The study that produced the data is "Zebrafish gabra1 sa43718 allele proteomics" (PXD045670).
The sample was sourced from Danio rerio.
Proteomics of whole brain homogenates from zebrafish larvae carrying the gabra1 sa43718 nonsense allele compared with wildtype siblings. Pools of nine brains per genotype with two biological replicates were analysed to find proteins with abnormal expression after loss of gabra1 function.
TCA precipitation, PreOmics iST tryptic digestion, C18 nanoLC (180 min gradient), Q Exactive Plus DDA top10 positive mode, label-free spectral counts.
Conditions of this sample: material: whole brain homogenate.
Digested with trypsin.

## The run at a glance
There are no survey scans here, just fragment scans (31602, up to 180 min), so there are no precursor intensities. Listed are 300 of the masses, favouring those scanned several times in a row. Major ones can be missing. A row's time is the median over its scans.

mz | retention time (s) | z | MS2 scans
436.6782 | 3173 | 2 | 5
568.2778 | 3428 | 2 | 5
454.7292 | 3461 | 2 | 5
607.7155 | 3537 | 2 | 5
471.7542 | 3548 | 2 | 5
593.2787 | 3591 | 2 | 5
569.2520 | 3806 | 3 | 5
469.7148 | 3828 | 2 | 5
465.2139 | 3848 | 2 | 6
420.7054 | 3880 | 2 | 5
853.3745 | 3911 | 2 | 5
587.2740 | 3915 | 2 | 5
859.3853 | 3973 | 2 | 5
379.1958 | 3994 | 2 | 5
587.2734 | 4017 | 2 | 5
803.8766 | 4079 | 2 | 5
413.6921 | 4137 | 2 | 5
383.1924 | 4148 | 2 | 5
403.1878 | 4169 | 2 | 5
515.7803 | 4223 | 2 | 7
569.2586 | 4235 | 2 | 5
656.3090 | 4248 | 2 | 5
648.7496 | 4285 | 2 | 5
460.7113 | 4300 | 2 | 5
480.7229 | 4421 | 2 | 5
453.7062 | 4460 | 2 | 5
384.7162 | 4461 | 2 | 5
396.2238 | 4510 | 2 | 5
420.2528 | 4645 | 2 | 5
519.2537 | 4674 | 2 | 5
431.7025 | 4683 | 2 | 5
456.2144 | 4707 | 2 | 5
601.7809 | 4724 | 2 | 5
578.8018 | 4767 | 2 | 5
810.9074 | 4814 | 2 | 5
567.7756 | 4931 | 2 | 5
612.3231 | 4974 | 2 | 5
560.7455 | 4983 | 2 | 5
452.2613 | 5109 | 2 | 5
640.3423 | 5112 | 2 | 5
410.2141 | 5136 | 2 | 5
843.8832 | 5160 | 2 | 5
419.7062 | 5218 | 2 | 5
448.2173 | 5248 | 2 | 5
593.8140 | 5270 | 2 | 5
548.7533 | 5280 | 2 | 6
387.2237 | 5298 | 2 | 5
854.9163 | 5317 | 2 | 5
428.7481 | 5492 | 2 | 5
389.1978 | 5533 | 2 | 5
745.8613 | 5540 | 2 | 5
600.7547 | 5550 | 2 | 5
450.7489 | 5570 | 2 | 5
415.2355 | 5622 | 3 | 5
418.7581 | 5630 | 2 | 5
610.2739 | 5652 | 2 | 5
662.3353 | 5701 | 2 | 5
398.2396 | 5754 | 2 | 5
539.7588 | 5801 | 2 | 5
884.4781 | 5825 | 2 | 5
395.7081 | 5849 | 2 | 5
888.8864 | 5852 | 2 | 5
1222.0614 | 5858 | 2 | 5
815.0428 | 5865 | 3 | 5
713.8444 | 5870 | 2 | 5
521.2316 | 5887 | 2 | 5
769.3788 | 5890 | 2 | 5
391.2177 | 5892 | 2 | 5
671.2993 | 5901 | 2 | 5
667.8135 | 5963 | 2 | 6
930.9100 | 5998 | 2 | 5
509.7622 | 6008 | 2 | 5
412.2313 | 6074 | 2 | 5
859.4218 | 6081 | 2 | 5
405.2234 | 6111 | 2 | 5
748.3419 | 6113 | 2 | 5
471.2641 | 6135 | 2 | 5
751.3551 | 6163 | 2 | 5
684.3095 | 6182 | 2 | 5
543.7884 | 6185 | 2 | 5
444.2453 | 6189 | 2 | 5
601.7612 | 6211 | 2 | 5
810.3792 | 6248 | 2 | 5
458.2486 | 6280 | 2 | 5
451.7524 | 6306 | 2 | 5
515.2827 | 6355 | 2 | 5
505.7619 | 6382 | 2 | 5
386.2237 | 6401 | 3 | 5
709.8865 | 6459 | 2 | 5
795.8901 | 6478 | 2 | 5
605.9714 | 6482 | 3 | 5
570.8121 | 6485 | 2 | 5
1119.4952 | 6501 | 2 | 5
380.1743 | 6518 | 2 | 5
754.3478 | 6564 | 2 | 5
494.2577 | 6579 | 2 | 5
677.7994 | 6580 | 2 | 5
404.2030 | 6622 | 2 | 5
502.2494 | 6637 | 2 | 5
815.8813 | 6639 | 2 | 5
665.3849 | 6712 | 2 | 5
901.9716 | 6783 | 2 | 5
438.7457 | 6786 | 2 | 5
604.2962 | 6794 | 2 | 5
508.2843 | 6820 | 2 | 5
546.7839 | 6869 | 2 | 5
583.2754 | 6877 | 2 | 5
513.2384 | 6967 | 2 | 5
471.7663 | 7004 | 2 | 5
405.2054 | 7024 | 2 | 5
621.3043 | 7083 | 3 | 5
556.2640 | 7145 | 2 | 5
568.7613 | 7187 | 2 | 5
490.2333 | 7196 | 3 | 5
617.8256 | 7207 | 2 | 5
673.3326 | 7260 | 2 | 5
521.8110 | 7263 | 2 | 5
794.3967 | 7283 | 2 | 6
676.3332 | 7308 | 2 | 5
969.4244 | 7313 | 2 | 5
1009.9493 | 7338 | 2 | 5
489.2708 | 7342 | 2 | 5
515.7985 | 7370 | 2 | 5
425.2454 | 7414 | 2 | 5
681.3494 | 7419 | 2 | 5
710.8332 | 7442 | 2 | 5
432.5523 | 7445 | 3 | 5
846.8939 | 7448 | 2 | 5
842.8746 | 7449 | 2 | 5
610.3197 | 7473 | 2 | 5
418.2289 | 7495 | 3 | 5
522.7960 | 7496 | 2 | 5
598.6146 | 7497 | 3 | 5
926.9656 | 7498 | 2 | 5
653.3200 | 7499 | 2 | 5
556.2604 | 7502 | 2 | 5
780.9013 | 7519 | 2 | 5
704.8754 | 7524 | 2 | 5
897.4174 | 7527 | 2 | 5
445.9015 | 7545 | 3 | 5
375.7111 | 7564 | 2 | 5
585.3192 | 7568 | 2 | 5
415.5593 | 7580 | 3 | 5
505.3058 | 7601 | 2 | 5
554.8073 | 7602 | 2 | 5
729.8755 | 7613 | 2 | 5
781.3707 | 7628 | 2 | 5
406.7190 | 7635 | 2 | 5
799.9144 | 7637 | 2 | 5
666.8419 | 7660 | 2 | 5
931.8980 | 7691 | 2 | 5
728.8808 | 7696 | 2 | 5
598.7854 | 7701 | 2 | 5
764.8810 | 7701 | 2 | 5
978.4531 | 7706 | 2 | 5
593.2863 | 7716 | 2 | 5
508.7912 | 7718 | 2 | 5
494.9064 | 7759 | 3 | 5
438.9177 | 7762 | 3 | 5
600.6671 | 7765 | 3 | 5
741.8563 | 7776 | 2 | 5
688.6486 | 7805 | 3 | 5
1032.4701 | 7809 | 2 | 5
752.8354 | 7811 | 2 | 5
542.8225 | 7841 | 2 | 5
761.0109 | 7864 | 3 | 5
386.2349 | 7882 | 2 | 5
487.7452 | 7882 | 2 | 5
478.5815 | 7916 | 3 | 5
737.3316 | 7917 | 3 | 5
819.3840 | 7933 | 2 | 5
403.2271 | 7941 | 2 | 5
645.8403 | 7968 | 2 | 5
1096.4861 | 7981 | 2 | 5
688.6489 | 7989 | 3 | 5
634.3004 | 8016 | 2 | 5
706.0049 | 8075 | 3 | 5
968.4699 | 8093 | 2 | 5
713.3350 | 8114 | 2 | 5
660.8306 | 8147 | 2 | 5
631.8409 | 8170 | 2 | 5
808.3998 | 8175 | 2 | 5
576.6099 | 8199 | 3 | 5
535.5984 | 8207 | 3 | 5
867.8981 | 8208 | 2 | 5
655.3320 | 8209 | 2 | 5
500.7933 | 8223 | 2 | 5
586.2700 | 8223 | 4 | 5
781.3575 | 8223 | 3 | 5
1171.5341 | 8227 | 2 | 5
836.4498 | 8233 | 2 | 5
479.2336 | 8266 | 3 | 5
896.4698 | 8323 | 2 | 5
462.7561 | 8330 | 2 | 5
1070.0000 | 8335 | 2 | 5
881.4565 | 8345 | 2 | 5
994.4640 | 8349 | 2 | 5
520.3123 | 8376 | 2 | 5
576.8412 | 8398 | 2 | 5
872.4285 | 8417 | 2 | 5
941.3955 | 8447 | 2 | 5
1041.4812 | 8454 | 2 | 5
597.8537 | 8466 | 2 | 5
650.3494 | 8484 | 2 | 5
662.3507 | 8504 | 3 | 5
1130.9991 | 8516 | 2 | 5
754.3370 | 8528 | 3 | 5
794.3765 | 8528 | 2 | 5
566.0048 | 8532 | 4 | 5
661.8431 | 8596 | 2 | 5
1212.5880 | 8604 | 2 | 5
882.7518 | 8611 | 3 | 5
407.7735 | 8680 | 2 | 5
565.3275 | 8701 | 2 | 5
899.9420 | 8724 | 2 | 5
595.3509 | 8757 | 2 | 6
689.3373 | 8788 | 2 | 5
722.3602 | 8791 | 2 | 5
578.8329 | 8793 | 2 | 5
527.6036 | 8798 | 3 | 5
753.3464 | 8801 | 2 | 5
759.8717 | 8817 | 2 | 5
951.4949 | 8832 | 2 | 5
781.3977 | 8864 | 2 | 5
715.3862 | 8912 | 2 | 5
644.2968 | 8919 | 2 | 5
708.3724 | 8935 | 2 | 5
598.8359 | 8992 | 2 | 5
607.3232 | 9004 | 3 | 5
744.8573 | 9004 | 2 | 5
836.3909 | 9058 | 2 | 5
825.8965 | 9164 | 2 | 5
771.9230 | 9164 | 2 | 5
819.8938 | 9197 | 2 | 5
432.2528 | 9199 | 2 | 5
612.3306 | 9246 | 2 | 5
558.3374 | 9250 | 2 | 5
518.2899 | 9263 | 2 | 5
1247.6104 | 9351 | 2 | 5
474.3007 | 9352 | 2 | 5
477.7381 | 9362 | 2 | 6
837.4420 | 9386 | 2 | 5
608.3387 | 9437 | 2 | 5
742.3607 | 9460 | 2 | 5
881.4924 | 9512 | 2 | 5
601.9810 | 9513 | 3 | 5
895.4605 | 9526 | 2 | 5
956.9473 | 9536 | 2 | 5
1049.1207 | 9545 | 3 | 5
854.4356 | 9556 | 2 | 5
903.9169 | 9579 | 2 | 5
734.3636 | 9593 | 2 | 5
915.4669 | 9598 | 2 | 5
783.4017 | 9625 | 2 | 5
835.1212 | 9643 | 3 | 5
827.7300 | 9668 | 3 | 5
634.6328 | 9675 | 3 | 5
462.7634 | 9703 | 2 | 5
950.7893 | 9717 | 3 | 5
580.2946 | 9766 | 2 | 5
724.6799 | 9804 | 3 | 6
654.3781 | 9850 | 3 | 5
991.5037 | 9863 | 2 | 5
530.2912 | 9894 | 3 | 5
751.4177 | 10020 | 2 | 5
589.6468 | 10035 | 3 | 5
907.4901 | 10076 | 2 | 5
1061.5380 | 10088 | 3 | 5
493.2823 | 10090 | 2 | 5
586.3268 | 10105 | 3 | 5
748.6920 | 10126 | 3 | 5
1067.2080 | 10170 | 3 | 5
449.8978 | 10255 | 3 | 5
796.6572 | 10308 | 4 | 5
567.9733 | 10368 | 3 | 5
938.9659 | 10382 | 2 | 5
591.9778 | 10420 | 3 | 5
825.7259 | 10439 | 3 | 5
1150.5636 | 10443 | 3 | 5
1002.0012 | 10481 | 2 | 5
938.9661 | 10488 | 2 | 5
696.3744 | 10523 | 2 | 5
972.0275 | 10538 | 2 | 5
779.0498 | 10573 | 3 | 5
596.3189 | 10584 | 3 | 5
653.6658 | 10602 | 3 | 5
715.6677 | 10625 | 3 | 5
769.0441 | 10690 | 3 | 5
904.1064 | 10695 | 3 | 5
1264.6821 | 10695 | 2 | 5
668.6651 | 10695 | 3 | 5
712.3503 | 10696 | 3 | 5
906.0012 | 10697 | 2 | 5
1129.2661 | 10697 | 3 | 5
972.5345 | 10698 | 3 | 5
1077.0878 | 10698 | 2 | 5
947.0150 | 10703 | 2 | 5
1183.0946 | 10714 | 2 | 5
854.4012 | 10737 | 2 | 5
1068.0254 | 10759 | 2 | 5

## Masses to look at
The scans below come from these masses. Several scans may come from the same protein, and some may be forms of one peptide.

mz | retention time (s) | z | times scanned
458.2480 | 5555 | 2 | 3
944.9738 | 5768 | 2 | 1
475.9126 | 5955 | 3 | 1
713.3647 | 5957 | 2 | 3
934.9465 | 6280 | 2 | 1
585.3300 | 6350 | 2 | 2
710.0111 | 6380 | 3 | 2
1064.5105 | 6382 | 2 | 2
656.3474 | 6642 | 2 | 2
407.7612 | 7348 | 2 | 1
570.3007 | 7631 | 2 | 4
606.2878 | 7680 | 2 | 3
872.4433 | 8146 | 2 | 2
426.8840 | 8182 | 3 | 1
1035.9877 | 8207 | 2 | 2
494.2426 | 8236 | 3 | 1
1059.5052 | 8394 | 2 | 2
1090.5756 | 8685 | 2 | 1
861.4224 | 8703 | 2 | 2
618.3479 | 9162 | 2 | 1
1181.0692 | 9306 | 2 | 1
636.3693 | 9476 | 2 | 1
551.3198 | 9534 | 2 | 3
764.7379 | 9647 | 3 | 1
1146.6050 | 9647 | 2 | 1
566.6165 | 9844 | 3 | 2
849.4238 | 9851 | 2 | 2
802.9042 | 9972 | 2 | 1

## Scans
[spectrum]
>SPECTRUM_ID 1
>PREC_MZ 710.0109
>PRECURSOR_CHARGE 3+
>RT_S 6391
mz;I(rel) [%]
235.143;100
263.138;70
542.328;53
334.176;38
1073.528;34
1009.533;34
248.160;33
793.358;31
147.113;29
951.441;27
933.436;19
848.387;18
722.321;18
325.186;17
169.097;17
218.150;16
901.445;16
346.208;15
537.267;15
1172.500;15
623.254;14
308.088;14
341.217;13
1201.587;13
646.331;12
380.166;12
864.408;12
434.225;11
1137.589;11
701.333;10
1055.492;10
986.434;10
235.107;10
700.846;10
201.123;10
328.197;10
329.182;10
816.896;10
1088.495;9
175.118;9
Shortlist: {"VYAVNEGGHGAPGM(+15.99)TEPVQAK": 0.90}
Protein: Titin isoform X1 (ttn.1, A0AC58GHJ4)
Peak labels: 147.113 (y_1), 169.097 (internal-AP), 201.123 (y_2-NH3), 218.150 (y_2), 235.107 (internal-YA), 235.143 (a_2), 263.138 (b_2), 325.186 (internal-PVQ), 328.197 (y_3-H2O), 329.182 (y_3-NH3), 334.176 (b_3), 346.208 (y_3), 537.267 (y_10²⁺), 542.328 (y_5), 848.387 (y_17²⁺), 901.445 (y_8-H2O), 933.436 (y_19²⁺), 1009.533 (y_10-CH4SO), 1055.492 (b_11), 1073.528 (y_10), 1137.589 (y_12-CH4SO), 1201.587 (y_12)

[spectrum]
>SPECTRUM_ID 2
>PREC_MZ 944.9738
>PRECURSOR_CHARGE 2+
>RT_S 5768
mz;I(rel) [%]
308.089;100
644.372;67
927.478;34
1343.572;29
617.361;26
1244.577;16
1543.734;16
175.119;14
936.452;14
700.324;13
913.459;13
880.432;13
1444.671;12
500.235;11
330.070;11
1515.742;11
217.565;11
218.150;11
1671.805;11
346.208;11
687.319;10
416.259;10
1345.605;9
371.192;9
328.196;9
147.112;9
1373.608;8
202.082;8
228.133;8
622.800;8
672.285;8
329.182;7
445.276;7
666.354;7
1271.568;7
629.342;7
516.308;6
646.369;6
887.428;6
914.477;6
Shortlist: {"NRVGNGETVTTDEAVQAK": 0.90}
Protein: Titin isoform X1 (ttn.1, A0AC58GHJ4)
Peak labels: 147.112 (y_1), 218.150 (y_2), 328.196 (y_3-H2O), 329.182 (y_3-NH3), 346.208 (y_3), 445.276 (y_4), 516.308 (y_5), 622.800 (b_12²⁺), 687.319 (b_13²⁺), 927.478 (b_9), 936.452 (p-NH3²⁺), 1244.577 (b_12), 1373.608 (b_13), 1444.671 (b_14), 1515.742 (a_15), 1543.734 (b_15), 1671.805 (b_16)

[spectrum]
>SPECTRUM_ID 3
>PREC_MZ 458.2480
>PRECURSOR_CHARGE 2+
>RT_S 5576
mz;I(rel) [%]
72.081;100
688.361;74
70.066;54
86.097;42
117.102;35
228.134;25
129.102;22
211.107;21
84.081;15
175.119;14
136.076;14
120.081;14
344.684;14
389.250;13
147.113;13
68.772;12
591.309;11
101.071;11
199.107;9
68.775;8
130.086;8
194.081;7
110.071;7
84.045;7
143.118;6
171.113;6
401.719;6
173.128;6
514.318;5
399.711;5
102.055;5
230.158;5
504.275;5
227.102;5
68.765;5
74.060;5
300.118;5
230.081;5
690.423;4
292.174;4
Shortlist: {"VQPSDITR": 0.99}
Protein: Titin isoform X1 (ttn.1, A0AC58GHJ4)
Peak labels: 70.066 (immonium P), 72.081 (immonium V), 74.060 (immonium T), 84.045 (immonium Q-NH3), 86.097 (immonium L/I), 101.071 (immonium Q), 175.119 (y_1), 211.107 (b_2-NH3), 228.134 (b_2), 300.118 (internal-PSD), 344.684 (y_6²⁺), 389.250 (y_3), 399.711 (y_7-H2O²⁺), 504.275 (y_4), 591.309 (y_5), 688.361 (y_6)

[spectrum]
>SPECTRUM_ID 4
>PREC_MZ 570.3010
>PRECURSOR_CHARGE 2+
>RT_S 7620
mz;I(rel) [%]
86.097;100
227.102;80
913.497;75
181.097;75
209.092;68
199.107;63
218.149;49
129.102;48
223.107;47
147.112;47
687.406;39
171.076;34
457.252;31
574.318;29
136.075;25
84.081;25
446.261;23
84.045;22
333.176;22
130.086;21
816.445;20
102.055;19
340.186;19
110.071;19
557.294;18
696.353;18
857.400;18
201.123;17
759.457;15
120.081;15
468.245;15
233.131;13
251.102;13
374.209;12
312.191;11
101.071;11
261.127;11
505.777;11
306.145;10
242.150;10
Shortlist: {"EPPEIQLDAK": 0.99}
Protein: Titin isoform X1 (ttn.1, A0AC58GHJ4)
Peak labels: 84.045 (immonium E-H2O), 84.081 (immonium K-NH3), 86.097 (immonium L/I), 101.071 (immonium Q), 102.055 (a_1), 129.102 (y_1-H2O), 130.086 (y_1-NH3), 147.112 (y_1), 199.107 (a_2), 201.123 (y_2-NH3), 209.092 (b_2-H2O), 218.149 (y_2), 227.102 (b_2), 242.150 (internal-IQ), 306.145 (b_3-H2O), 333.176 (y_3), 340.186 (internal-PEI), 446.261 (y_4), 457.252 (y_8²⁺), 468.245 (internal-PEIQ), 505.777 (y_9²⁺), 557.294 (y_5-NH3), 574.318 (y_5), 687.406 (y_6), 696.353 (internal-PEIQLD), 816.445 (y_7), 913.497 (y_8)

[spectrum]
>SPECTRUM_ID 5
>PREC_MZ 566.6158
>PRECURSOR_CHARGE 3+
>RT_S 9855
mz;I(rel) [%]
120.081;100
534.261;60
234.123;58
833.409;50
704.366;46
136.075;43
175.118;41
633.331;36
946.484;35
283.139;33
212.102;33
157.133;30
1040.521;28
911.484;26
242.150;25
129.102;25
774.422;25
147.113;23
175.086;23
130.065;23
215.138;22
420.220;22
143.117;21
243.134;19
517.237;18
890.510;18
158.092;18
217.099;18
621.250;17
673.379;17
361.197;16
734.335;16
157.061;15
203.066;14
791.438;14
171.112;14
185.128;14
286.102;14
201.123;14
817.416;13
Shortlist: {"SDTATYIIEAVNTSGR": 0.99}
Protein: Titin isoform X1 (ttn.1, A0AC58GHJ4)
Peak labels: 136.075 (immonium Y), 158.092 (y_1-NH3), 175.118 (y_1), 203.066 (b_2), 286.102 (b_3-H2O), 420.220 (y_4), 517.237 (y_5-NH3), 534.261 (y_5), 621.250 (b_6-H2O), 633.331 (y_6), 704.366 (y_7), 734.335 (b_7-H2O), 833.409 (y_8), 946.484 (y_9)

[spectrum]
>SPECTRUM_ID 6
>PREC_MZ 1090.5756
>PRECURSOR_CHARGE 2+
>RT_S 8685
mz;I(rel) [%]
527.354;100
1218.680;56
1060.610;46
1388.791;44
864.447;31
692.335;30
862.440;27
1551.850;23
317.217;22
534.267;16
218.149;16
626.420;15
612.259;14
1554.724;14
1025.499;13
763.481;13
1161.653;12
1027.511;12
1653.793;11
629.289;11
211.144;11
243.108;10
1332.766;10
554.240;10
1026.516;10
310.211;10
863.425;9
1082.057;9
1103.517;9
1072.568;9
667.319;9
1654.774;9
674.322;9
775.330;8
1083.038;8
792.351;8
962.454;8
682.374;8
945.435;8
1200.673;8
Shortlist: {"VSAENQYGIGTPAEHVPIVAK": 0.99}
Protein: Titin isoform X1 (ttn.1, A0AC58GHJ4)
Peak labels: 211.144 (internal-PI), 218.149 (y_2), 243.108 (internal-NQ), 310.211 (internal-VPI), 317.217 (y_3), 527.354 (y_5), 534.267 (internal-PAEHV), 612.259 (b_6-NH3), 626.420 (y_6), 629.289 (b_6), 763.481 (y_7), 775.330 (b_7-NH3), 792.351 (b_7), 945.435 (b_9-NH3), 962.454 (b_9), 1060.610 (y_10), 1082.057 (p-NH3²⁺), 1161.653 (y_11), 1200.673 (y_12-H2O), 1218.680 (y_12), 1388.791 (y_14), 1551.850 (y_15), 1554.724 (b_15), 1653.793 (b_16)

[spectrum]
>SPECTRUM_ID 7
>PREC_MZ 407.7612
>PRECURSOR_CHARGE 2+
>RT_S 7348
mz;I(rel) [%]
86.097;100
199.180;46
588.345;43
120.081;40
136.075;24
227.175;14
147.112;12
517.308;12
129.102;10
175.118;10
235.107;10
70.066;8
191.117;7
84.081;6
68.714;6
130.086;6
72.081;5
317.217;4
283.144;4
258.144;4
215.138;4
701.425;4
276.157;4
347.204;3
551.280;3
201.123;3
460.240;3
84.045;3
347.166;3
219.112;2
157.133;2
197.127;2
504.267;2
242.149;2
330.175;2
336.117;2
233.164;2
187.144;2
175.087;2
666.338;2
Shortlist: {"LLAGLTAR": 0.99}
Protein: Titin isoform X1 (ttn.1, A0AC58GHJ4)
Peak labels: 86.097 (immonium L/I), 175.118 (y_1), 187.144 (internal-LT-CO), 197.127 (internal-LT-H2O), 199.180 (a_2), 215.138 (internal-LT), 227.175 (b_2), 242.149 (internal-LAG), 330.175 (y_3-NH3), 347.204 (y_3), 517.308 (y_5), 588.345 (y_6), 701.425 (y_7)

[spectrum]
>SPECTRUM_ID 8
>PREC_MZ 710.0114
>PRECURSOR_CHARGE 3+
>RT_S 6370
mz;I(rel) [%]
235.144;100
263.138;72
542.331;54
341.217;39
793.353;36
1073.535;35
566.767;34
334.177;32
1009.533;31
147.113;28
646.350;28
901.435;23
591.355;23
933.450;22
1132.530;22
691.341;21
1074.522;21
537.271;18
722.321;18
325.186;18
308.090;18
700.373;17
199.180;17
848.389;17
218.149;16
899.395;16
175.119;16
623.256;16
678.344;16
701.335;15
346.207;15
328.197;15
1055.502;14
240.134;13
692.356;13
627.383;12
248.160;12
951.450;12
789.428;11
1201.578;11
The same precursor as scan 1 and at about the same time. Recurring here: that scan's y_2, y_3, y_5, y_10, y_10²⁺, y_12, y_17²⁺ and y_19²⁺.
Shortlist: {"VYAVNEGGHGAPGM(+15.99)TEPVQAK": 0.90}
Protein: Titin isoform X1 (ttn.1, A0AC58GHJ4)
Peak labels: 147.113 (y_1), 218.149 (y_2), 235.144 (a_2), 263.138 (b_2), 325.186 (internal-PVQ), 328.197 (y_3-H2O), 334.177 (b_3), 346.207 (y_3), 537.271 (y_10²⁺), 542.331 (y_5), 848.389 (y_17²⁺), 901.435 (y_8-H2O), 933.450 (y_19²⁺), 1009.533 (y_10-CH4SO), 1055.502 (b_11), 1073.535 (y_10), 1201.578 (y_12)

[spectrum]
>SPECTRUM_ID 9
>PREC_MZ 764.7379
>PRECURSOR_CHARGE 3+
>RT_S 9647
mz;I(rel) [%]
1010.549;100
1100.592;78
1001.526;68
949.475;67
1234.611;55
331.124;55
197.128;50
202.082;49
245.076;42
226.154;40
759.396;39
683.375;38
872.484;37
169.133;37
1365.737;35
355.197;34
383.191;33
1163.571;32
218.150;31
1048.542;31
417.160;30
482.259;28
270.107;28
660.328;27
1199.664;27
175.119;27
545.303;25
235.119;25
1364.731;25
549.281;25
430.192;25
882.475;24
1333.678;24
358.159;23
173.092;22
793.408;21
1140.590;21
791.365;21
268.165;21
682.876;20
Shortlist: {"ATDEILAVDPKEPPEIQLDAK": 0.90}
Protein: Titin isoform X1 (ttn.1, A0AC58GHJ4)
Peak labels: 173.092 (b_2), 218.150 (y_2), 270.107 (b_3-H2O), 417.160 (b_4), 682.876 (y_12²⁺), 1010.549 (y_9), 1364.731 (y_12), 1365.737 (y_12 13C)
Further peaks fit a co-eluting peptide: VPVADVSVVDLTC(+57.02)R (2+), giving 175.119 (y_1), 197.128 (b_2), 482.259 (b_5), 549.281 (y_4), 949.475 (y_8), 1048.542 (y_9), 1163.571 (y_10), 1234.611 (y_11), 1333.678 (y_12)

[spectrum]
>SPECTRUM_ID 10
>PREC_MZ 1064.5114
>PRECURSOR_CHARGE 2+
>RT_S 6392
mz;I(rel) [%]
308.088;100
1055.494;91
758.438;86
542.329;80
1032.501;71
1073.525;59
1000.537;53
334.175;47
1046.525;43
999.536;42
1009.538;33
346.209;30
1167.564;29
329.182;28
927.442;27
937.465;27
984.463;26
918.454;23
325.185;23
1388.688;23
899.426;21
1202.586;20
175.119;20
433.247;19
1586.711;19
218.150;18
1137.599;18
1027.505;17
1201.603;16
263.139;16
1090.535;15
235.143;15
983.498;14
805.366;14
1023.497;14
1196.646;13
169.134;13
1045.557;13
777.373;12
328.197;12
Same neutral mass as scan 1, at another charge and at about the same time. Recurring here: that scan's b_2, b_3, b_11, y_2, y_3, y_5, y_10 and y_12.
Shortlist: {"VYAVNEGGHGAPGM(+15.99)TEPVQAK": 0.90}
Protein: Titin isoform X1 (ttn.1, A0AC58GHJ4)
Peak labels: 218.150 (y_2), 235.143 (a_2), 263.139 (b_2), 325.185 (internal-PVQ), 328.197 (y_3-H2O), 329.182 (y_3-NH3), 334.175 (b_3), 346.209 (y_3), 433.247 (b_4), 542.329 (y_5), 927.442 (b_9), 984.463 (b_10), 1009.538 (y_10-CH4SO), 1055.494 (b_11), 1073.525 (y_10), 1137.599 (y_12-CH4SO), 1201.603 (y_12), 1388.688 (y_15-CH4SO), 1586.711 (b_16)

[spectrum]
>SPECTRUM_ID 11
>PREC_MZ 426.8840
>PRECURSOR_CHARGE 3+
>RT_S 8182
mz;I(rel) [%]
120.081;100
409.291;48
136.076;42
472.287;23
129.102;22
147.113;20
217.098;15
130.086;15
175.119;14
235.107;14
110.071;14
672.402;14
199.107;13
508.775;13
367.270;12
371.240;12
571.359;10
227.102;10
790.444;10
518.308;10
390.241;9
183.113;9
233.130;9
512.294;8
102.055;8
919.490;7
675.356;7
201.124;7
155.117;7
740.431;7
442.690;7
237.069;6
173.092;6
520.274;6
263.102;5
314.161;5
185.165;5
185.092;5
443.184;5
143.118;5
Shortlist: {"FDPETDKWIK": 0.90}
Protein: Titin isoform X1 (ttn.1, A0AC58GHJ4)
Peak labels: 102.055 (immonium E), 120.081 (immonium F), 129.102 (y_1-H2O), 130.086 (y_1-NH3), 147.113 (y_1), 235.107 (a_2), 263.102 (b_2), 508.775 (y_8²⁺), 790.444 (y_6), 919.490 (y_7)

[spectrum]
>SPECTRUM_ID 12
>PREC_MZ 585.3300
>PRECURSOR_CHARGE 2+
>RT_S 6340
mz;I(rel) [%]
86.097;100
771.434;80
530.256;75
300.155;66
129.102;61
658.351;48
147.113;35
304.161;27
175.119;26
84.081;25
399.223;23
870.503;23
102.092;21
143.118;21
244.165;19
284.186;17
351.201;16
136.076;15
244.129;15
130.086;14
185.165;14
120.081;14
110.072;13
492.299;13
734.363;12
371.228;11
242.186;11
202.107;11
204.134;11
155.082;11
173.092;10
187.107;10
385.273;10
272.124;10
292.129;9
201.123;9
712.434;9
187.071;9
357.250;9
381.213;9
Shortlist: {"ADLVLKPEER": 0.99}
Protein: Titin isoform X1 (ttn.1, A0AC58GHJ4)
Peak labels: 84.081 (immonium K-NH3), 86.097 (immonium L/I), 175.119 (y_1), 187.071 (b_2), 242.186 (internal-LK), 300.155 (b_3), 304.161 (y_2), 371.228 (a_4), 381.213 (b_4-H2O), 399.223 (b_4), 492.299 (y_8²⁺), 530.256 (y_4), 658.351 (y_5), 771.434 (y_6), 870.503 (y_7)

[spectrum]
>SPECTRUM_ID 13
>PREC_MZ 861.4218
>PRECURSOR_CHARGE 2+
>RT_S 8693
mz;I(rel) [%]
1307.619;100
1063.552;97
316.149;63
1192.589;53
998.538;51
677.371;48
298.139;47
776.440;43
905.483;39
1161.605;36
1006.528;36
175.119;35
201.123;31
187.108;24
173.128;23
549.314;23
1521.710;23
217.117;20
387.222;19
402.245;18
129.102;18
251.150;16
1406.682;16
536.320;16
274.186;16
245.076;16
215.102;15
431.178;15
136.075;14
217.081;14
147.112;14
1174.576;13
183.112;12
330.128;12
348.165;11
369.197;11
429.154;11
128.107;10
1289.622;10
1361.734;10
Shortlist: {"VTDVDEGTEVQFQVR": 0.99}
Protein: Titin isoform X1 (ttn.1, A0AC58GHJ4)
Peak labels: 173.128 (a_2), 175.119 (y_1), 183.112 (b_2-H2O), 187.108 (internal-DV-CO), 201.123 (b_2), 215.102 (internal-DV), 217.081 (internal-TD), 245.076 (internal-DE), 274.186 (y_2), 298.139 (b_3-H2O), 316.149 (b_3), 330.128 (internal-DVD), 402.245 (y_3), 431.178 (internal-TDVD), 549.314 (y_4), 677.371 (y_5), 776.440 (y_6), 905.483 (y_7), 1006.528 (y_8), 1063.552 (y_9), 1174.576 (y_10-H2O), 1192.589 (y_10), 1307.619 (y_11), 1406.682 (y_12), 1521.710 (y_13)

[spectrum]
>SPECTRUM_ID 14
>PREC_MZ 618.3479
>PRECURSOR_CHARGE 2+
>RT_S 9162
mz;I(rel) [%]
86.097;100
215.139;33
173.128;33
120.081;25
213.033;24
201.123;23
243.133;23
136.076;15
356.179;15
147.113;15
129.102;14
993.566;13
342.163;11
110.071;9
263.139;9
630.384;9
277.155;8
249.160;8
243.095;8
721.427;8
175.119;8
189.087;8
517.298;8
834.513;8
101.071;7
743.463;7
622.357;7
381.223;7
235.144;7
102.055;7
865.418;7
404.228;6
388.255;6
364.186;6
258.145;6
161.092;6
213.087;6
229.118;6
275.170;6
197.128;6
Shortlist: {"IESYIIELQK": 0.99}
Protein: Titin isoform X1 (ttn.1, A0AC58GHJ4)
Peak labels: 86.097 (immonium L/I), 101.071 (immonium Q), 102.055 (immonium E), 129.102 (y_1-H2O), 136.076 (immonium Y), 147.113 (y_1), 215.139 (a_2), 243.133 (b_2), 249.160 (internal-YI-CO), 258.145 (y_2-NH3), 275.170 (y_2), 277.155 (internal-YI), 364.186 (internal-SYI), 388.255 (y_3), 517.298 (y_4), 630.384 (y_5), 743.463 (y_6), 993.566 (y_8)

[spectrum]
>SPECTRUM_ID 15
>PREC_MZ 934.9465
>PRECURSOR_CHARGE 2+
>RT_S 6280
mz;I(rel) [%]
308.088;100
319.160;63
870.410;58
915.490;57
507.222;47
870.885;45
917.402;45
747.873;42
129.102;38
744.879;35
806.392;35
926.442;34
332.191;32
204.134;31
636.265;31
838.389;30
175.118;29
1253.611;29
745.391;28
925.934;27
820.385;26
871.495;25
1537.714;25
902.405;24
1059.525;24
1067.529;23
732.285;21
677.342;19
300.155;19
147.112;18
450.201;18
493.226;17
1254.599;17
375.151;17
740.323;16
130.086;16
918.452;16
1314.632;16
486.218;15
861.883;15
Shortlist: {"TSADLQWTRPEHDGGAK": 0.90}
Protein: Titin isoform X1 (ttn.1, A0AC58GHJ4)
Peak labels: 129.102 (y_1-H2O), 130.086 (y_1-NH3), 147.112 (y_1), 300.155 (internal-ADL), 332.191 (y_4), 375.151 (b_4), 747.873 (y_13²⁺), 861.883 (b_16²⁺), 925.934 (p-H2O²⁺), 926.442 (p-NH3²⁺), 1059.525 (b_9), 1067.529 (y_10), 1253.611 (y_11), 1537.714 (b_13)

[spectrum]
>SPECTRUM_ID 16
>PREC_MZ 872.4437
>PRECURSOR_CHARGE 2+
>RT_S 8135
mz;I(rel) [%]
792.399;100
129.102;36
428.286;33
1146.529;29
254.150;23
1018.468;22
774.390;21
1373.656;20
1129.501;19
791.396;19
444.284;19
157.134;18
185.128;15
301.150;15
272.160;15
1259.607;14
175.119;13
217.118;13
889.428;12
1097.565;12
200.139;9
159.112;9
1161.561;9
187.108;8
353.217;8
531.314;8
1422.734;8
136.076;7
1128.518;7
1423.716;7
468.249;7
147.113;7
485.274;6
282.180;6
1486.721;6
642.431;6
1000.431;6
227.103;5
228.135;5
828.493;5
Shortlist: {"AISVNIQEDENSPTVK": 0.99}
Protein: Titin isoform X1 (ttn.1, A0AC58GHJ4)
Peak labels: 129.102 (y_1-H2O), 147.113 (y_1), 157.134 (a_2), 159.112 (internal-SV-CO), 185.128 (b_2), 187.108 (internal-SV), 200.139 (internal-NI-CO), 228.135 (internal-NI), 254.150 (b_3-H2O), 272.160 (b_3), 301.150 (internal-SVN), 353.217 (b_4-H2O), 444.284 (y_4), 468.249 (b_5-NH3), 485.274 (b_5), 531.314 (y_5), 889.428 (y_8), 1018.468 (y_9), 1128.518 (y_10-H2O), 1129.501 (y_10-NH3), 1146.529 (y_10), 1259.607 (y_11), 1373.656 (y_12)

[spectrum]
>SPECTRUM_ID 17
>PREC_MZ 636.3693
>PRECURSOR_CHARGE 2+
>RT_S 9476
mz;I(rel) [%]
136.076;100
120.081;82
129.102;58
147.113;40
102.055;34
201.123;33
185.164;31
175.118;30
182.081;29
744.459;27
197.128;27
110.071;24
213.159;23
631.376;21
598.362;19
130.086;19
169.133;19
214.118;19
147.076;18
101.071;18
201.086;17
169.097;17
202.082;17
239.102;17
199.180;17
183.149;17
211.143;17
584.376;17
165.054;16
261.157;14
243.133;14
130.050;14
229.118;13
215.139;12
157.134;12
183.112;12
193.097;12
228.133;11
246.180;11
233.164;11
Shortlist: {"VNSNLLSALNVK": 0.90}
Protein: Titin isoform X1 (ttn.1, A0AC58GHJ4)
Peak labels: 129.102 (y_1-H2O), 130.086 (y_1-NH3), 147.113 (y_1), 214.118 (b_2), 246.180 (y_2), 631.376 (y_6), 744.459 (y_7)

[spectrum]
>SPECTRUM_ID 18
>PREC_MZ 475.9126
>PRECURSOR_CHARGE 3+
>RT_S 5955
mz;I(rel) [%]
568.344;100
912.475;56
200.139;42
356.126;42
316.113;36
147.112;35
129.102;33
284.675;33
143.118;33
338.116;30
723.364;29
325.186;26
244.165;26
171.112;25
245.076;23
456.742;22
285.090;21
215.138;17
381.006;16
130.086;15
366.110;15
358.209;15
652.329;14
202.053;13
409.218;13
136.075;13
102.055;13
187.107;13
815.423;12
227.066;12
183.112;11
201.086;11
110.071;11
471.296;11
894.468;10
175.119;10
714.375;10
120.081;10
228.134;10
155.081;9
Shortlist: {"VAEDVPTTEHSLK": 0.90}
Protein: Titin isoform X1 (ttn.1, A0AC58GHJ4)
Peak labels: 102.055 (immonium E), 110.071 (immonium H), 129.102 (y_1-H2O), 130.086 (y_1-NH3), 143.118 (a_2), 147.112 (y_1), 171.112 (b_2), 316.113 (internal-AED), 456.742 (y_8²⁺), 714.375 (y_6), 815.423 (y_7), 894.468 (y_8-H2O), 912.475 (y_8)

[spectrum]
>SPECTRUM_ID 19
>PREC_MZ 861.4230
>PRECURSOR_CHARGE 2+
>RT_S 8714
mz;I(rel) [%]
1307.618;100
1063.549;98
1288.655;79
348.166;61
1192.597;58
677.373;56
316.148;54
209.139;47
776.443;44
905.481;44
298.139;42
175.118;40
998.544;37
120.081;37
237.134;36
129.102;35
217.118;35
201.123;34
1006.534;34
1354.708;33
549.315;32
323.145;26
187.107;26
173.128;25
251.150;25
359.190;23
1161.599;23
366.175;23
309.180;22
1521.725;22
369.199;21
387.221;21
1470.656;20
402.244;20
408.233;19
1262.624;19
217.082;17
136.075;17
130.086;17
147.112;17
Same precursor as scan 13 and at about the same time. Recurring here: that scan's y_5, y_6, y_7, y_8, y_9, y_10, y_11 and y_13.
Shortlist: {"VTDVDEGTEVQFQVR": 0.99}
Protein: Titin isoform X1 (ttn.1, A0AC58GHJ4)
Peak labels: 120.081 (immonium F), 173.128 (a_2), 175.118 (y_1), 201.123 (b_2), 217.082 (internal-TD), 298.139 (b_3-H2O), 316.148 (b_3), 402.244 (y_3), 549.315 (y_4), 677.373 (y_5), 776.443 (y_6), 905.481 (y_7), 1006.534 (y_8), 1063.549 (y_9), 1192.597 (y_10), 1307.618 (y_11), 1521.725 (y_13)

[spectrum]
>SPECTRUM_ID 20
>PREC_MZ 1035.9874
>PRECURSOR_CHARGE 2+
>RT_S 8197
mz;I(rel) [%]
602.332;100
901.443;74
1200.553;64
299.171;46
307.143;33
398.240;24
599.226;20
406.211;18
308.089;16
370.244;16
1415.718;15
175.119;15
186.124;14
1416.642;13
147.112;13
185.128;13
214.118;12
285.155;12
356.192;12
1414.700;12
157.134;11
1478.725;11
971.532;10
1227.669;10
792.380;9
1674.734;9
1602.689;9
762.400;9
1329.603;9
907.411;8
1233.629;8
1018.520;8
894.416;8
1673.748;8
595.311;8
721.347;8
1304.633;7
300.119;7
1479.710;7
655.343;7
Shortlist: {"AINVAGESEPSDPSDPVVC(+57.02)K": 0.99}
Protein: Titin isoform X1 (ttn.1, A0AC58GHJ4)
Peak labels: 147.112 (y_1), 157.134 (a_2), 185.128 (b_2), 186.124 (internal-NV-CO), 214.118 (internal-NV), 285.155 (internal-NVA), 299.171 (b_3), 300.119 (internal-PSD), 307.143 (y_2), 370.244 (a_4), 398.240 (b_4), 406.211 (y_3), 595.311 (internal-PSDPVV), 599.226 (internal-PSDPSD), 602.332 (y_5), 655.343 (b_7), 901.443 (y_8), 1200.553 (y_11), 1329.603 (y_12), 1416.642 (y_13), 1602.689 (y_15)

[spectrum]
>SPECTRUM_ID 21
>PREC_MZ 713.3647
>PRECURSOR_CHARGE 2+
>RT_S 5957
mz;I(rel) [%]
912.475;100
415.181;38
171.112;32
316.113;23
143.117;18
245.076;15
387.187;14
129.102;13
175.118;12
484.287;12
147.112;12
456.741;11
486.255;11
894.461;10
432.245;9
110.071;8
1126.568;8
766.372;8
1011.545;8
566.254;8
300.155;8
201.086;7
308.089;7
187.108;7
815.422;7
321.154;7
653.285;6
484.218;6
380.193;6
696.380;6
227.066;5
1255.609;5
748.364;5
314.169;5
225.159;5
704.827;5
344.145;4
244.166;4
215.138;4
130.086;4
The same neutral mass as scan 18, at another charge and at about the same time. Recurring here: that scan's b_2, y_1, y_7, y_8 and y_8²⁺.
Shortlist: {"VAEDVPTTEHSLK": 0.99}
Protein: Titin isoform X1 (ttn.1, A0AC58GHJ4)
Peak labels: 110.071 (immonium H), 129.102 (y_1-H2O), 130.086 (y_1-NH3), 143.117 (a_2), 147.112 (y_1), 171.112 (b_2), 201.086 (internal-AE), 227.066 (internal-ED-H2O), 245.076 (internal-ED), 300.155 (b_3), 316.113 (internal-AED), 344.145 (internal-EDV), 387.187 (a_4), 415.181 (b_4), 456.741 (y_8²⁺), 484.287 (y_4), 566.254 (internal-PTTEH), 653.285 (internal-PTTEHS), 815.422 (y_7), 894.461 (y_8-H2O), 912.475 (y_8), 1011.545 (y_9), 1126.568 (y_10), 1255.609 (y_11)

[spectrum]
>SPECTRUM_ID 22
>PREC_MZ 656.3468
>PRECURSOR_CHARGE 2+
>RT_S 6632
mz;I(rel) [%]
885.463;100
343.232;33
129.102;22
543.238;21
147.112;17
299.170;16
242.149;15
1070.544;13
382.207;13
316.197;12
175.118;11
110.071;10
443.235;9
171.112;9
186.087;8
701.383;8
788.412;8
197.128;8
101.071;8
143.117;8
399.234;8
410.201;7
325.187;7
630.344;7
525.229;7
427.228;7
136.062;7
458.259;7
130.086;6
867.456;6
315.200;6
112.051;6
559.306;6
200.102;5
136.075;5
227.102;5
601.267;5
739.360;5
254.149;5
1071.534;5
Shortlist: {"AGIGQPSAATDPVK": 0.99}
Protein: Titin isoform X1 (ttn.1, A0AC58GHJ4)
Peak labels: 101.071 (a_2), 129.102 (y_1-H2O), 130.086 (y_1-NH3), 143.117 (internal-GI-CO), 147.112 (y_1), 171.112 (internal-GI), 186.087 (internal-GQ), 197.128 (internal-PV), 242.149 (b_3), 299.170 (b_4), 343.232 (y_3), 399.234 (a_5), 410.201 (b_5-NH3), 427.228 (b_5), 443.235 (y_9²⁺), 458.259 (y_4), 543.238 (internal-PSAATD), 559.306 (y_5), 630.344 (y_6), 701.383 (y_7), 788.412 (y_8), 867.456 (y_9-H2O), 885.463 (y_9), 1070.544 (y_11)

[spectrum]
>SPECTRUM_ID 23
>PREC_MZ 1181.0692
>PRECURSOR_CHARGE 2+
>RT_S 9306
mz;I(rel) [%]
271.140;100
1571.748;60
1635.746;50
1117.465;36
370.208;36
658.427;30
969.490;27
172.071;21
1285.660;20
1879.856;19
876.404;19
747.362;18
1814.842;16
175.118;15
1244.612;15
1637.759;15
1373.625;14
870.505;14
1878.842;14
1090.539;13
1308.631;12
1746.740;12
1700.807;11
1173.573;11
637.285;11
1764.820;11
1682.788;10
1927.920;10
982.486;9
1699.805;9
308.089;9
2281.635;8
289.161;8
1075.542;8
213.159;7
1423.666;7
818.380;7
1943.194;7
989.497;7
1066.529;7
Shortlist: {"NGVVIDQPTEAM(+15.99)TLESEEINR": 0.99}
Protein: Titin isoform X1 (ttn.1, A0AC58GHJ4)
Peak labels: 172.071 (b_2), 175.118 (y_1), 213.159 (internal-VI), 271.140 (b_3), 289.161 (y_2), 370.208 (b_4), 747.362 (y_6), 818.380 (y_14²⁺), 876.404 (y_7), 989.497 (y_8), 1090.539 (y_9), 1173.573 (y_10-CH4SO), 1244.612 (y_11-CH4SO), 1571.748 (y_14-CH4SO), 1635.746 (y_14), 1699.805 (y_15-CH4SO), 1700.807 (y_15-CH4SO 13C), 1814.842 (y_16-CH4SO), 1878.842 (y_16), 1879.856 (y_16 13C), 1927.920 (y_17-CH4SO)

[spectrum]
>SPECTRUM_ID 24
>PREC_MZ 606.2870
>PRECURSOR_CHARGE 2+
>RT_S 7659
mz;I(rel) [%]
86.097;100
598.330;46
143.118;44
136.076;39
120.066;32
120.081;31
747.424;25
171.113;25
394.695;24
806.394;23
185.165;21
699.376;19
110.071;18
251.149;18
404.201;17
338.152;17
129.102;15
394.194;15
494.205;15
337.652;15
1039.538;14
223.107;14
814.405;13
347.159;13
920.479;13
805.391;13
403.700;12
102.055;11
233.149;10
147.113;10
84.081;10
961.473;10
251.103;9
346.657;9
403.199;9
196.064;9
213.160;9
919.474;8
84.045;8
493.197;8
Shortlist: {"YSFDTPGAPTR": 0.90}
Protein: Titin isoform X1 (ttn.1, A0AC58GHJ4)
Peak labels: 120.081 (immonium F), 136.076 (immonium Y), 223.107 (a_2), 251.103 (b_2), 598.330 (y_6), 699.376 (y_7), 814.405 (y_8), 961.473 (y_9)

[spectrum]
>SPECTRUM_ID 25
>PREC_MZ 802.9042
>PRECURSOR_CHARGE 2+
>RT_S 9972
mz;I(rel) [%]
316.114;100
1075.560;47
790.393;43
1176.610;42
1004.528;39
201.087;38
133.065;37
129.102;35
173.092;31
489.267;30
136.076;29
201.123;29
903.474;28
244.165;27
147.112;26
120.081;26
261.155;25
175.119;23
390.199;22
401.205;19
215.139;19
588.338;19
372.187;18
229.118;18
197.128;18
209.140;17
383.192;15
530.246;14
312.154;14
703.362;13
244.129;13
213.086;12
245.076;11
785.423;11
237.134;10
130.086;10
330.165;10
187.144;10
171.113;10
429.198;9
Shortlist: {"AEDLTATLSDVVENK": 0.99}
Protein: Titin isoform X1 (ttn.1, A0AC58GHJ4)
Peak labels: 129.102 (y_1-H2O), 130.086 (y_1-NH3), 147.112 (y_1), 173.092 (a_2), 187.144 (internal-LT-CO), 197.128 (internal-LT-H2O), 201.087 (b_2), 201.123 (internal-LS), 215.139 (internal-LT), 229.118 (internal-DL), 244.129 (y_2-NH3), 245.076 (internal-ED), 261.155 (y_2), 312.154 (internal-DLT-H2O), 316.114 (b_3), 330.165 (internal-DLT), 372.187 (y_3-H2O), 390.199 (y_3), 401.205 (a_4), 429.198 (b_4), 489.267 (y_4), 530.246 (b_5), 588.338 (y_5), 703.362 (y_6), 790.393 (y_7), 903.474 (y_8), 1004.528 (y_9), 1075.560 (y_10), 1176.610 (y_11)

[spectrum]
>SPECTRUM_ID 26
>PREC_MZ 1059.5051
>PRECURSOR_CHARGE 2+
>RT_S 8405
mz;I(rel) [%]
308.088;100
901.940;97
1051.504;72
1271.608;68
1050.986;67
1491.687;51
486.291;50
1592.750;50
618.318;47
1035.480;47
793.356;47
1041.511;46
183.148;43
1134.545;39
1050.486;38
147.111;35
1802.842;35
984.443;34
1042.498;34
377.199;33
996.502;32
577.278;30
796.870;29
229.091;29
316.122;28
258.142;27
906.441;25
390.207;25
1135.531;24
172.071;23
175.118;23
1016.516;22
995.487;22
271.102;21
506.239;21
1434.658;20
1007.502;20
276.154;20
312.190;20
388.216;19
Shortlist: {"NGGSPITGYHVELSEAETEK": 0.99}
Protein: Titin isoform X1 (ttn.1, A0AC58GHJ4)
Peak labels: 147.111 (y_1), 172.071 (b_2), 229.091 (b_3), 258.142 (y_2-H2O), 276.154 (y_2), 312.190 (internal-PIT), 316.122 (b_4), 377.199 (y_3), 506.239 (y_4), 577.278 (y_5), 793.356 (y_7), 796.870 (y_14²⁺), 901.940 (y_16²⁺), 906.441 (y_8), 984.443 (b_10), 1035.480 (y_9), 1050.486 (p-H2O²⁺), 1050.986 (p-NH3²⁺), 1134.545 (y_10), 1271.608 (y_11), 1434.658 (y_12), 1491.687 (y_13), 1592.750 (y_14), 1802.842 (y_16)

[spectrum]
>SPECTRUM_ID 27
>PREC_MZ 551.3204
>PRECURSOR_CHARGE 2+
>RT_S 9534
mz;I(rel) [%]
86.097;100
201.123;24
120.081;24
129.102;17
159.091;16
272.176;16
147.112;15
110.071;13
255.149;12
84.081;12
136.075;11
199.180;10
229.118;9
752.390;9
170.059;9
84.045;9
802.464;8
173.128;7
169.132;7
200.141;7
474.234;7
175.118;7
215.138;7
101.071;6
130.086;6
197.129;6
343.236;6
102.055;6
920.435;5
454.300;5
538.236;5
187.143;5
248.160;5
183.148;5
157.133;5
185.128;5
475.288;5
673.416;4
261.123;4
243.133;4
Shortlist: {"WLEVVNITK": 0.99}
Protein: Titin isoform X1 (ttn.1, A0AC58GHJ4)
Peak labels: 84.045 (immonium E-H2O), 84.081 (immonium K-NH3), 86.097 (immonium L/I), 102.055 (immonium E), 129.102 (y_1-H2O), 130.086 (y_1-NH3), 147.112 (y_1), 159.091 (immonium W), 187.143 (internal-IT-CO), 197.129 (internal-IT-H2O), 201.123 (internal-EV-CO), 215.138 (internal-IT), 229.118 (internal-EV), 243.133 (internal-LE), 248.160 (y_2), 272.176 (a_2), 343.236 (y_3-H2O), 475.288 (y_4), 673.416 (y_6), 802.464 (y_7)

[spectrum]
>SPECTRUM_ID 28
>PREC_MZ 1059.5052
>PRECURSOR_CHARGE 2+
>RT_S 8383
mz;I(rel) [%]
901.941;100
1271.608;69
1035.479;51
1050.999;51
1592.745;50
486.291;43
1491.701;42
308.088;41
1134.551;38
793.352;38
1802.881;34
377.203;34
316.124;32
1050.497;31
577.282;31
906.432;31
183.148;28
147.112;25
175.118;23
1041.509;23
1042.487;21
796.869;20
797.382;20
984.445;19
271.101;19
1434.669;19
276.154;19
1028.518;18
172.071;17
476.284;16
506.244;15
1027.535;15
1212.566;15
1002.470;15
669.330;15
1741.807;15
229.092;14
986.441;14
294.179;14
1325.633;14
Same precursor as scan 26 and at about the same time. The peaks in common include that scan's y_9, y_10, y_11, y_12, y_13, y_14, y_14²⁺ and y_16²⁺.
Shortlist: {"NGGSPITGYHVELSEAETEK": 0.99}
Protein: Titin isoform X1 (ttn.1, A0AC58GHJ4)
Peak labels: 147.112 (y_1), 172.071 (b_2), 229.092 (b_3), 276.154 (y_2), 316.124 (b_4), 377.203 (y_3), 506.244 (y_4), 577.282 (y_5), 669.330 (internal-PITGYH), 793.352 (y_7), 796.869 (y_14²⁺), 901.941 (y_16²⁺), 906.432 (y_8), 984.445 (b_10), 986.441 (b_19²⁺), 1002.470 (y_19²⁺), 1035.479 (y_9), 1050.497 (p-H2O²⁺), 1050.999 (p-NH3²⁺), 1134.551 (y_10), 1212.566 (b_12), 1271.608 (y_11), 1325.633 (b_13), 1434.669 (y_12), 1491.701 (y_13), 1592.745 (y_14), 1741.807 (b_17), 1802.881 (y_16)

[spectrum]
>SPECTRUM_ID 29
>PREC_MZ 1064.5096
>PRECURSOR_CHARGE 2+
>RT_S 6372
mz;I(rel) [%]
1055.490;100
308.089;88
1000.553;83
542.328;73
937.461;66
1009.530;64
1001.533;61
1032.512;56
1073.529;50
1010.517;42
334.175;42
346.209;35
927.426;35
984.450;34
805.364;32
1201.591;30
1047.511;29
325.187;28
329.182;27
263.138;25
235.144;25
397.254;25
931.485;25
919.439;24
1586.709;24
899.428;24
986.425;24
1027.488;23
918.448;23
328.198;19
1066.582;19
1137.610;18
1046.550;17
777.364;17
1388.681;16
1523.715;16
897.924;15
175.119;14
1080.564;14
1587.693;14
The same precursor as scan 10 and at about the same time. The peaks in common include that scan's b_9, b_10, b_11, b_16, y_3, y_5, y_10 and y_12.
Shortlist: {"VYAVNEGGHGAPGM(+15.99)TEPVQAK": 0.90}
Protein: Titin isoform X1 (ttn.1, A0AC58GHJ4)
Peak labels: 235.144 (a_2), 263.138 (b_2), 325.187 (internal-PVQ), 328.198 (y_3-H2O), 329.182 (y_3-NH3), 334.175 (b_3), 346.209 (y_3), 542.328 (y_5), 897.924 (y_18²⁺), 919.439 (y_8), 927.426 (b_9), 984.450 (b_10), 1009.530 (y_10-CH4SO), 1027.488 (a_11), 1032.512 (p-CH4SO²⁺), 1055.490 (b_11), 1073.529 (y_10), 1080.564 (y_11-CH4SO), 1201.591 (y_12), 1388.681 (y_15-CH4SO), 1586.709 (b_16)

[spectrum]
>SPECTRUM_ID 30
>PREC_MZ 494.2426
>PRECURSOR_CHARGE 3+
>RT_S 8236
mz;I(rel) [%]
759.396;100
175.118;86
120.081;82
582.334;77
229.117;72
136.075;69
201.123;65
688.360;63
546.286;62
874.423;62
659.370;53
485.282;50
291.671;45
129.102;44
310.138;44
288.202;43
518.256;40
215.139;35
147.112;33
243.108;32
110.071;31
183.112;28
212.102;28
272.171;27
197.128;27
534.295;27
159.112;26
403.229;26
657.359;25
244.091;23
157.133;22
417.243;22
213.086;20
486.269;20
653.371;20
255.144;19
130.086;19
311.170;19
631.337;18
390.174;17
Shortlist: {"NQFEPPDAPNVPR": 0.99}
Protein: Titin isoform X1 (ttn.1, A0AC58GHJ4)
Peak labels: 120.081 (immonium F), 175.118 (y_1), 243.108 (b_2), 255.144 (y_2-NH3), 272.171 (y_2), 291.671 (y_5²⁺), 310.138 (internal-PPD), 311.170 (internal-PNV), 390.174 (b_3), 485.282 (y_4), 582.334 (y_5), 653.371 (y_6)

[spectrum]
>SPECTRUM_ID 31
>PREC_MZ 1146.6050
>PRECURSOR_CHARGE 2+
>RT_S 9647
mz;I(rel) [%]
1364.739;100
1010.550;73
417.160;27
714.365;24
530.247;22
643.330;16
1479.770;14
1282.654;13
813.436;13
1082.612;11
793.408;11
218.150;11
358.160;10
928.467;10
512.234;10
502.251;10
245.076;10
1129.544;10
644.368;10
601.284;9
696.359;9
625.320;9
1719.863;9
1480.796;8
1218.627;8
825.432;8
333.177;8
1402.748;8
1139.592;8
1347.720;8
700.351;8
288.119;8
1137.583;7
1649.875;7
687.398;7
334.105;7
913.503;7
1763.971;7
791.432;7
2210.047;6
Same neutral mass as scan 9, at another charge and at about the same time. Shared peaks include scan 9's b_4, y_2, y_9 and y_12.
Shortlist: {"ATDEILAVDPKEPPEIQLDAK": 0.99}
Protein: Titin isoform X1 (ttn.1, A0AC58GHJ4)
Peak labels: 218.150 (y_2), 245.076 (internal-DE), 288.119 (b_3), 333.177 (y_3), 358.160 (internal-DEI), 417.160 (b_4), 502.251 (a_5), 512.234 (b_5-H2O), 530.247 (b_5), 625.320 (b_6-H2O), 643.330 (b_6), 687.398 (y_6), 696.359 (b_7-H2O), 714.365 (b_7), 813.436 (b_8), 825.432 (y_15²⁺), 913.503 (y_8), 928.467 (b_9), 1010.550 (y_9), 1137.583 (p-H2O²⁺), 1139.592 (y_10), 1282.654 (b_12), 1347.720 (y_12-NH3), 1364.739 (y_12), 1479.770 (y_13), 1649.875 (y_15)

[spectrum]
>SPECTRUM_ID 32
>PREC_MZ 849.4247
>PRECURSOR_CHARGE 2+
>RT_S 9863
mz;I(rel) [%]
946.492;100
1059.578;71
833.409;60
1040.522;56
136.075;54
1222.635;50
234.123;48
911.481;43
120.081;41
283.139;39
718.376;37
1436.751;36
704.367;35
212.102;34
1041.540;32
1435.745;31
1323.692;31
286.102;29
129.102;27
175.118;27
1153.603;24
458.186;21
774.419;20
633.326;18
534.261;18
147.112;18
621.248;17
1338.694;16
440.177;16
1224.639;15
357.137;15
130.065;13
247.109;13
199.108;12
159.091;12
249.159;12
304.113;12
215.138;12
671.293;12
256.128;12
The same neutral mass as scan 5, at another charge and at about the same time. The peaks in common include scan 5's y_1, y_5, y_6, y_7, y_8 and y_9.
Shortlist: {"SDTATYIIEAVNTSGR": 0.99}
Protein: Titin isoform X1 (ttn.1, A0AC58GHJ4)
Peak labels: 136.075 (immonium Y), 175.118 (y_1), 286.102 (b_3-H2O), 304.113 (b_3), 357.137 (b_4-H2O), 458.186 (b_5-H2O), 534.261 (y_5), 621.248 (b_6-H2O), 633.326 (y_6), 704.367 (y_7), 833.409 (y_8), 946.492 (y_9), 1059.578 (y_10), 1222.635 (y_11), 1323.692 (y_12)

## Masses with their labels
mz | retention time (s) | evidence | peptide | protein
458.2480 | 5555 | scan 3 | VQPSDITR | ttn.1
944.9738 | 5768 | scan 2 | NRVGNGETVTTDEAVQAK | ttn.1
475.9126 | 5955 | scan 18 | VAEDVPTTEHSLK | ttn.1
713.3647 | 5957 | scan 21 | VAEDVPTTEHSLK | ttn.1
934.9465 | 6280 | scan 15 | TSADLQWTRPEHDGGAK | ttn.1
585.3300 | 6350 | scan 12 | ADLVLKPEER | ttn.1
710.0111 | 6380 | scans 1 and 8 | VYAVNEGGHGAPGM(+15.99)TEPVQAK | ttn.1
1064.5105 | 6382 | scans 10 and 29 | VYAVNEGGHGAPGM(+15.99)TEPVQAK | ttn.1
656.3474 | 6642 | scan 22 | AGIGQPSAATDPVK | ttn.1
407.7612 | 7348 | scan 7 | LLAGLTAR | ttn.1
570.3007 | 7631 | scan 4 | EPPEIQLDAK | ttn.1
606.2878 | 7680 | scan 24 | YSFDTPGAPTR | ttn.1
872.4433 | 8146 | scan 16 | AISVNIQEDENSPTVK | ttn.1
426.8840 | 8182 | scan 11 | FDPETDKWIK | ttn.1
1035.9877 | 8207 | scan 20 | AINVAGESEPSDPSDPVVC(+57.02)K | ttn.1
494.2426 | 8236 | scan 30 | NQFEPPDAPNVPR | ttn.1
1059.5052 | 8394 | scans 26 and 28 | NGGSPITGYHVELSEAETEK | ttn.1
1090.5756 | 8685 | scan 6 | VSAENQYGIGTPAEHVPIVAK | ttn.1
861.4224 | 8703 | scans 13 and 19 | VTDVDEGTEVQFQVR | ttn.1
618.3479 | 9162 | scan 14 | IESYIIELQK | ttn.1
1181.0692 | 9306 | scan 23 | NGVVIDQPTEAM(+15.99)TLESEEINR | ttn.1
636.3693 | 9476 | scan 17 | VNSNLLSALNVK | ttn.1
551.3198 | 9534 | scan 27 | WLEVVNITK | ttn.1
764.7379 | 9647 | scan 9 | ATDEILAVDPKEPPEIQLDAK | ttn.1
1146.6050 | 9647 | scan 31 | ATDEILAVDPKEPPEIQLDAK | ttn.1
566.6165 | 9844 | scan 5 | SDTATYIIEAVNTSGR | ttn.1
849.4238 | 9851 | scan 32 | SDTATYIIEAVNTSGR | ttn.1
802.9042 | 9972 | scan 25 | AEDLTATLSDVVENK | ttn.1

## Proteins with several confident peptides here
- Scans 1, 2, 3, 4, 5, 6, 7, 8, 9, 10, 11, 12, 13, 14, 15, 16, 17, 18, 19, 20, 21, 22, 23, 24, 25, 26, 27, 28, 29, 30, 31 and 32: 24 peptides of Titin isoform X1 (ttn.1, A0AC58GHJ4). These scans cover residues 7442-7459, 7519-7533, 7545-7558, 7949-7977, 8001-8010, 8030-8045, 8131-8170, 8196-8205, 8272-8298, 8307-8319, 8333-8352, 8363-8371, 8519-8533, 8585-8604, 9177-9189, 9230-9241, 9355-9375, 9662-9677 and 9714-9734 of its 27553 residues.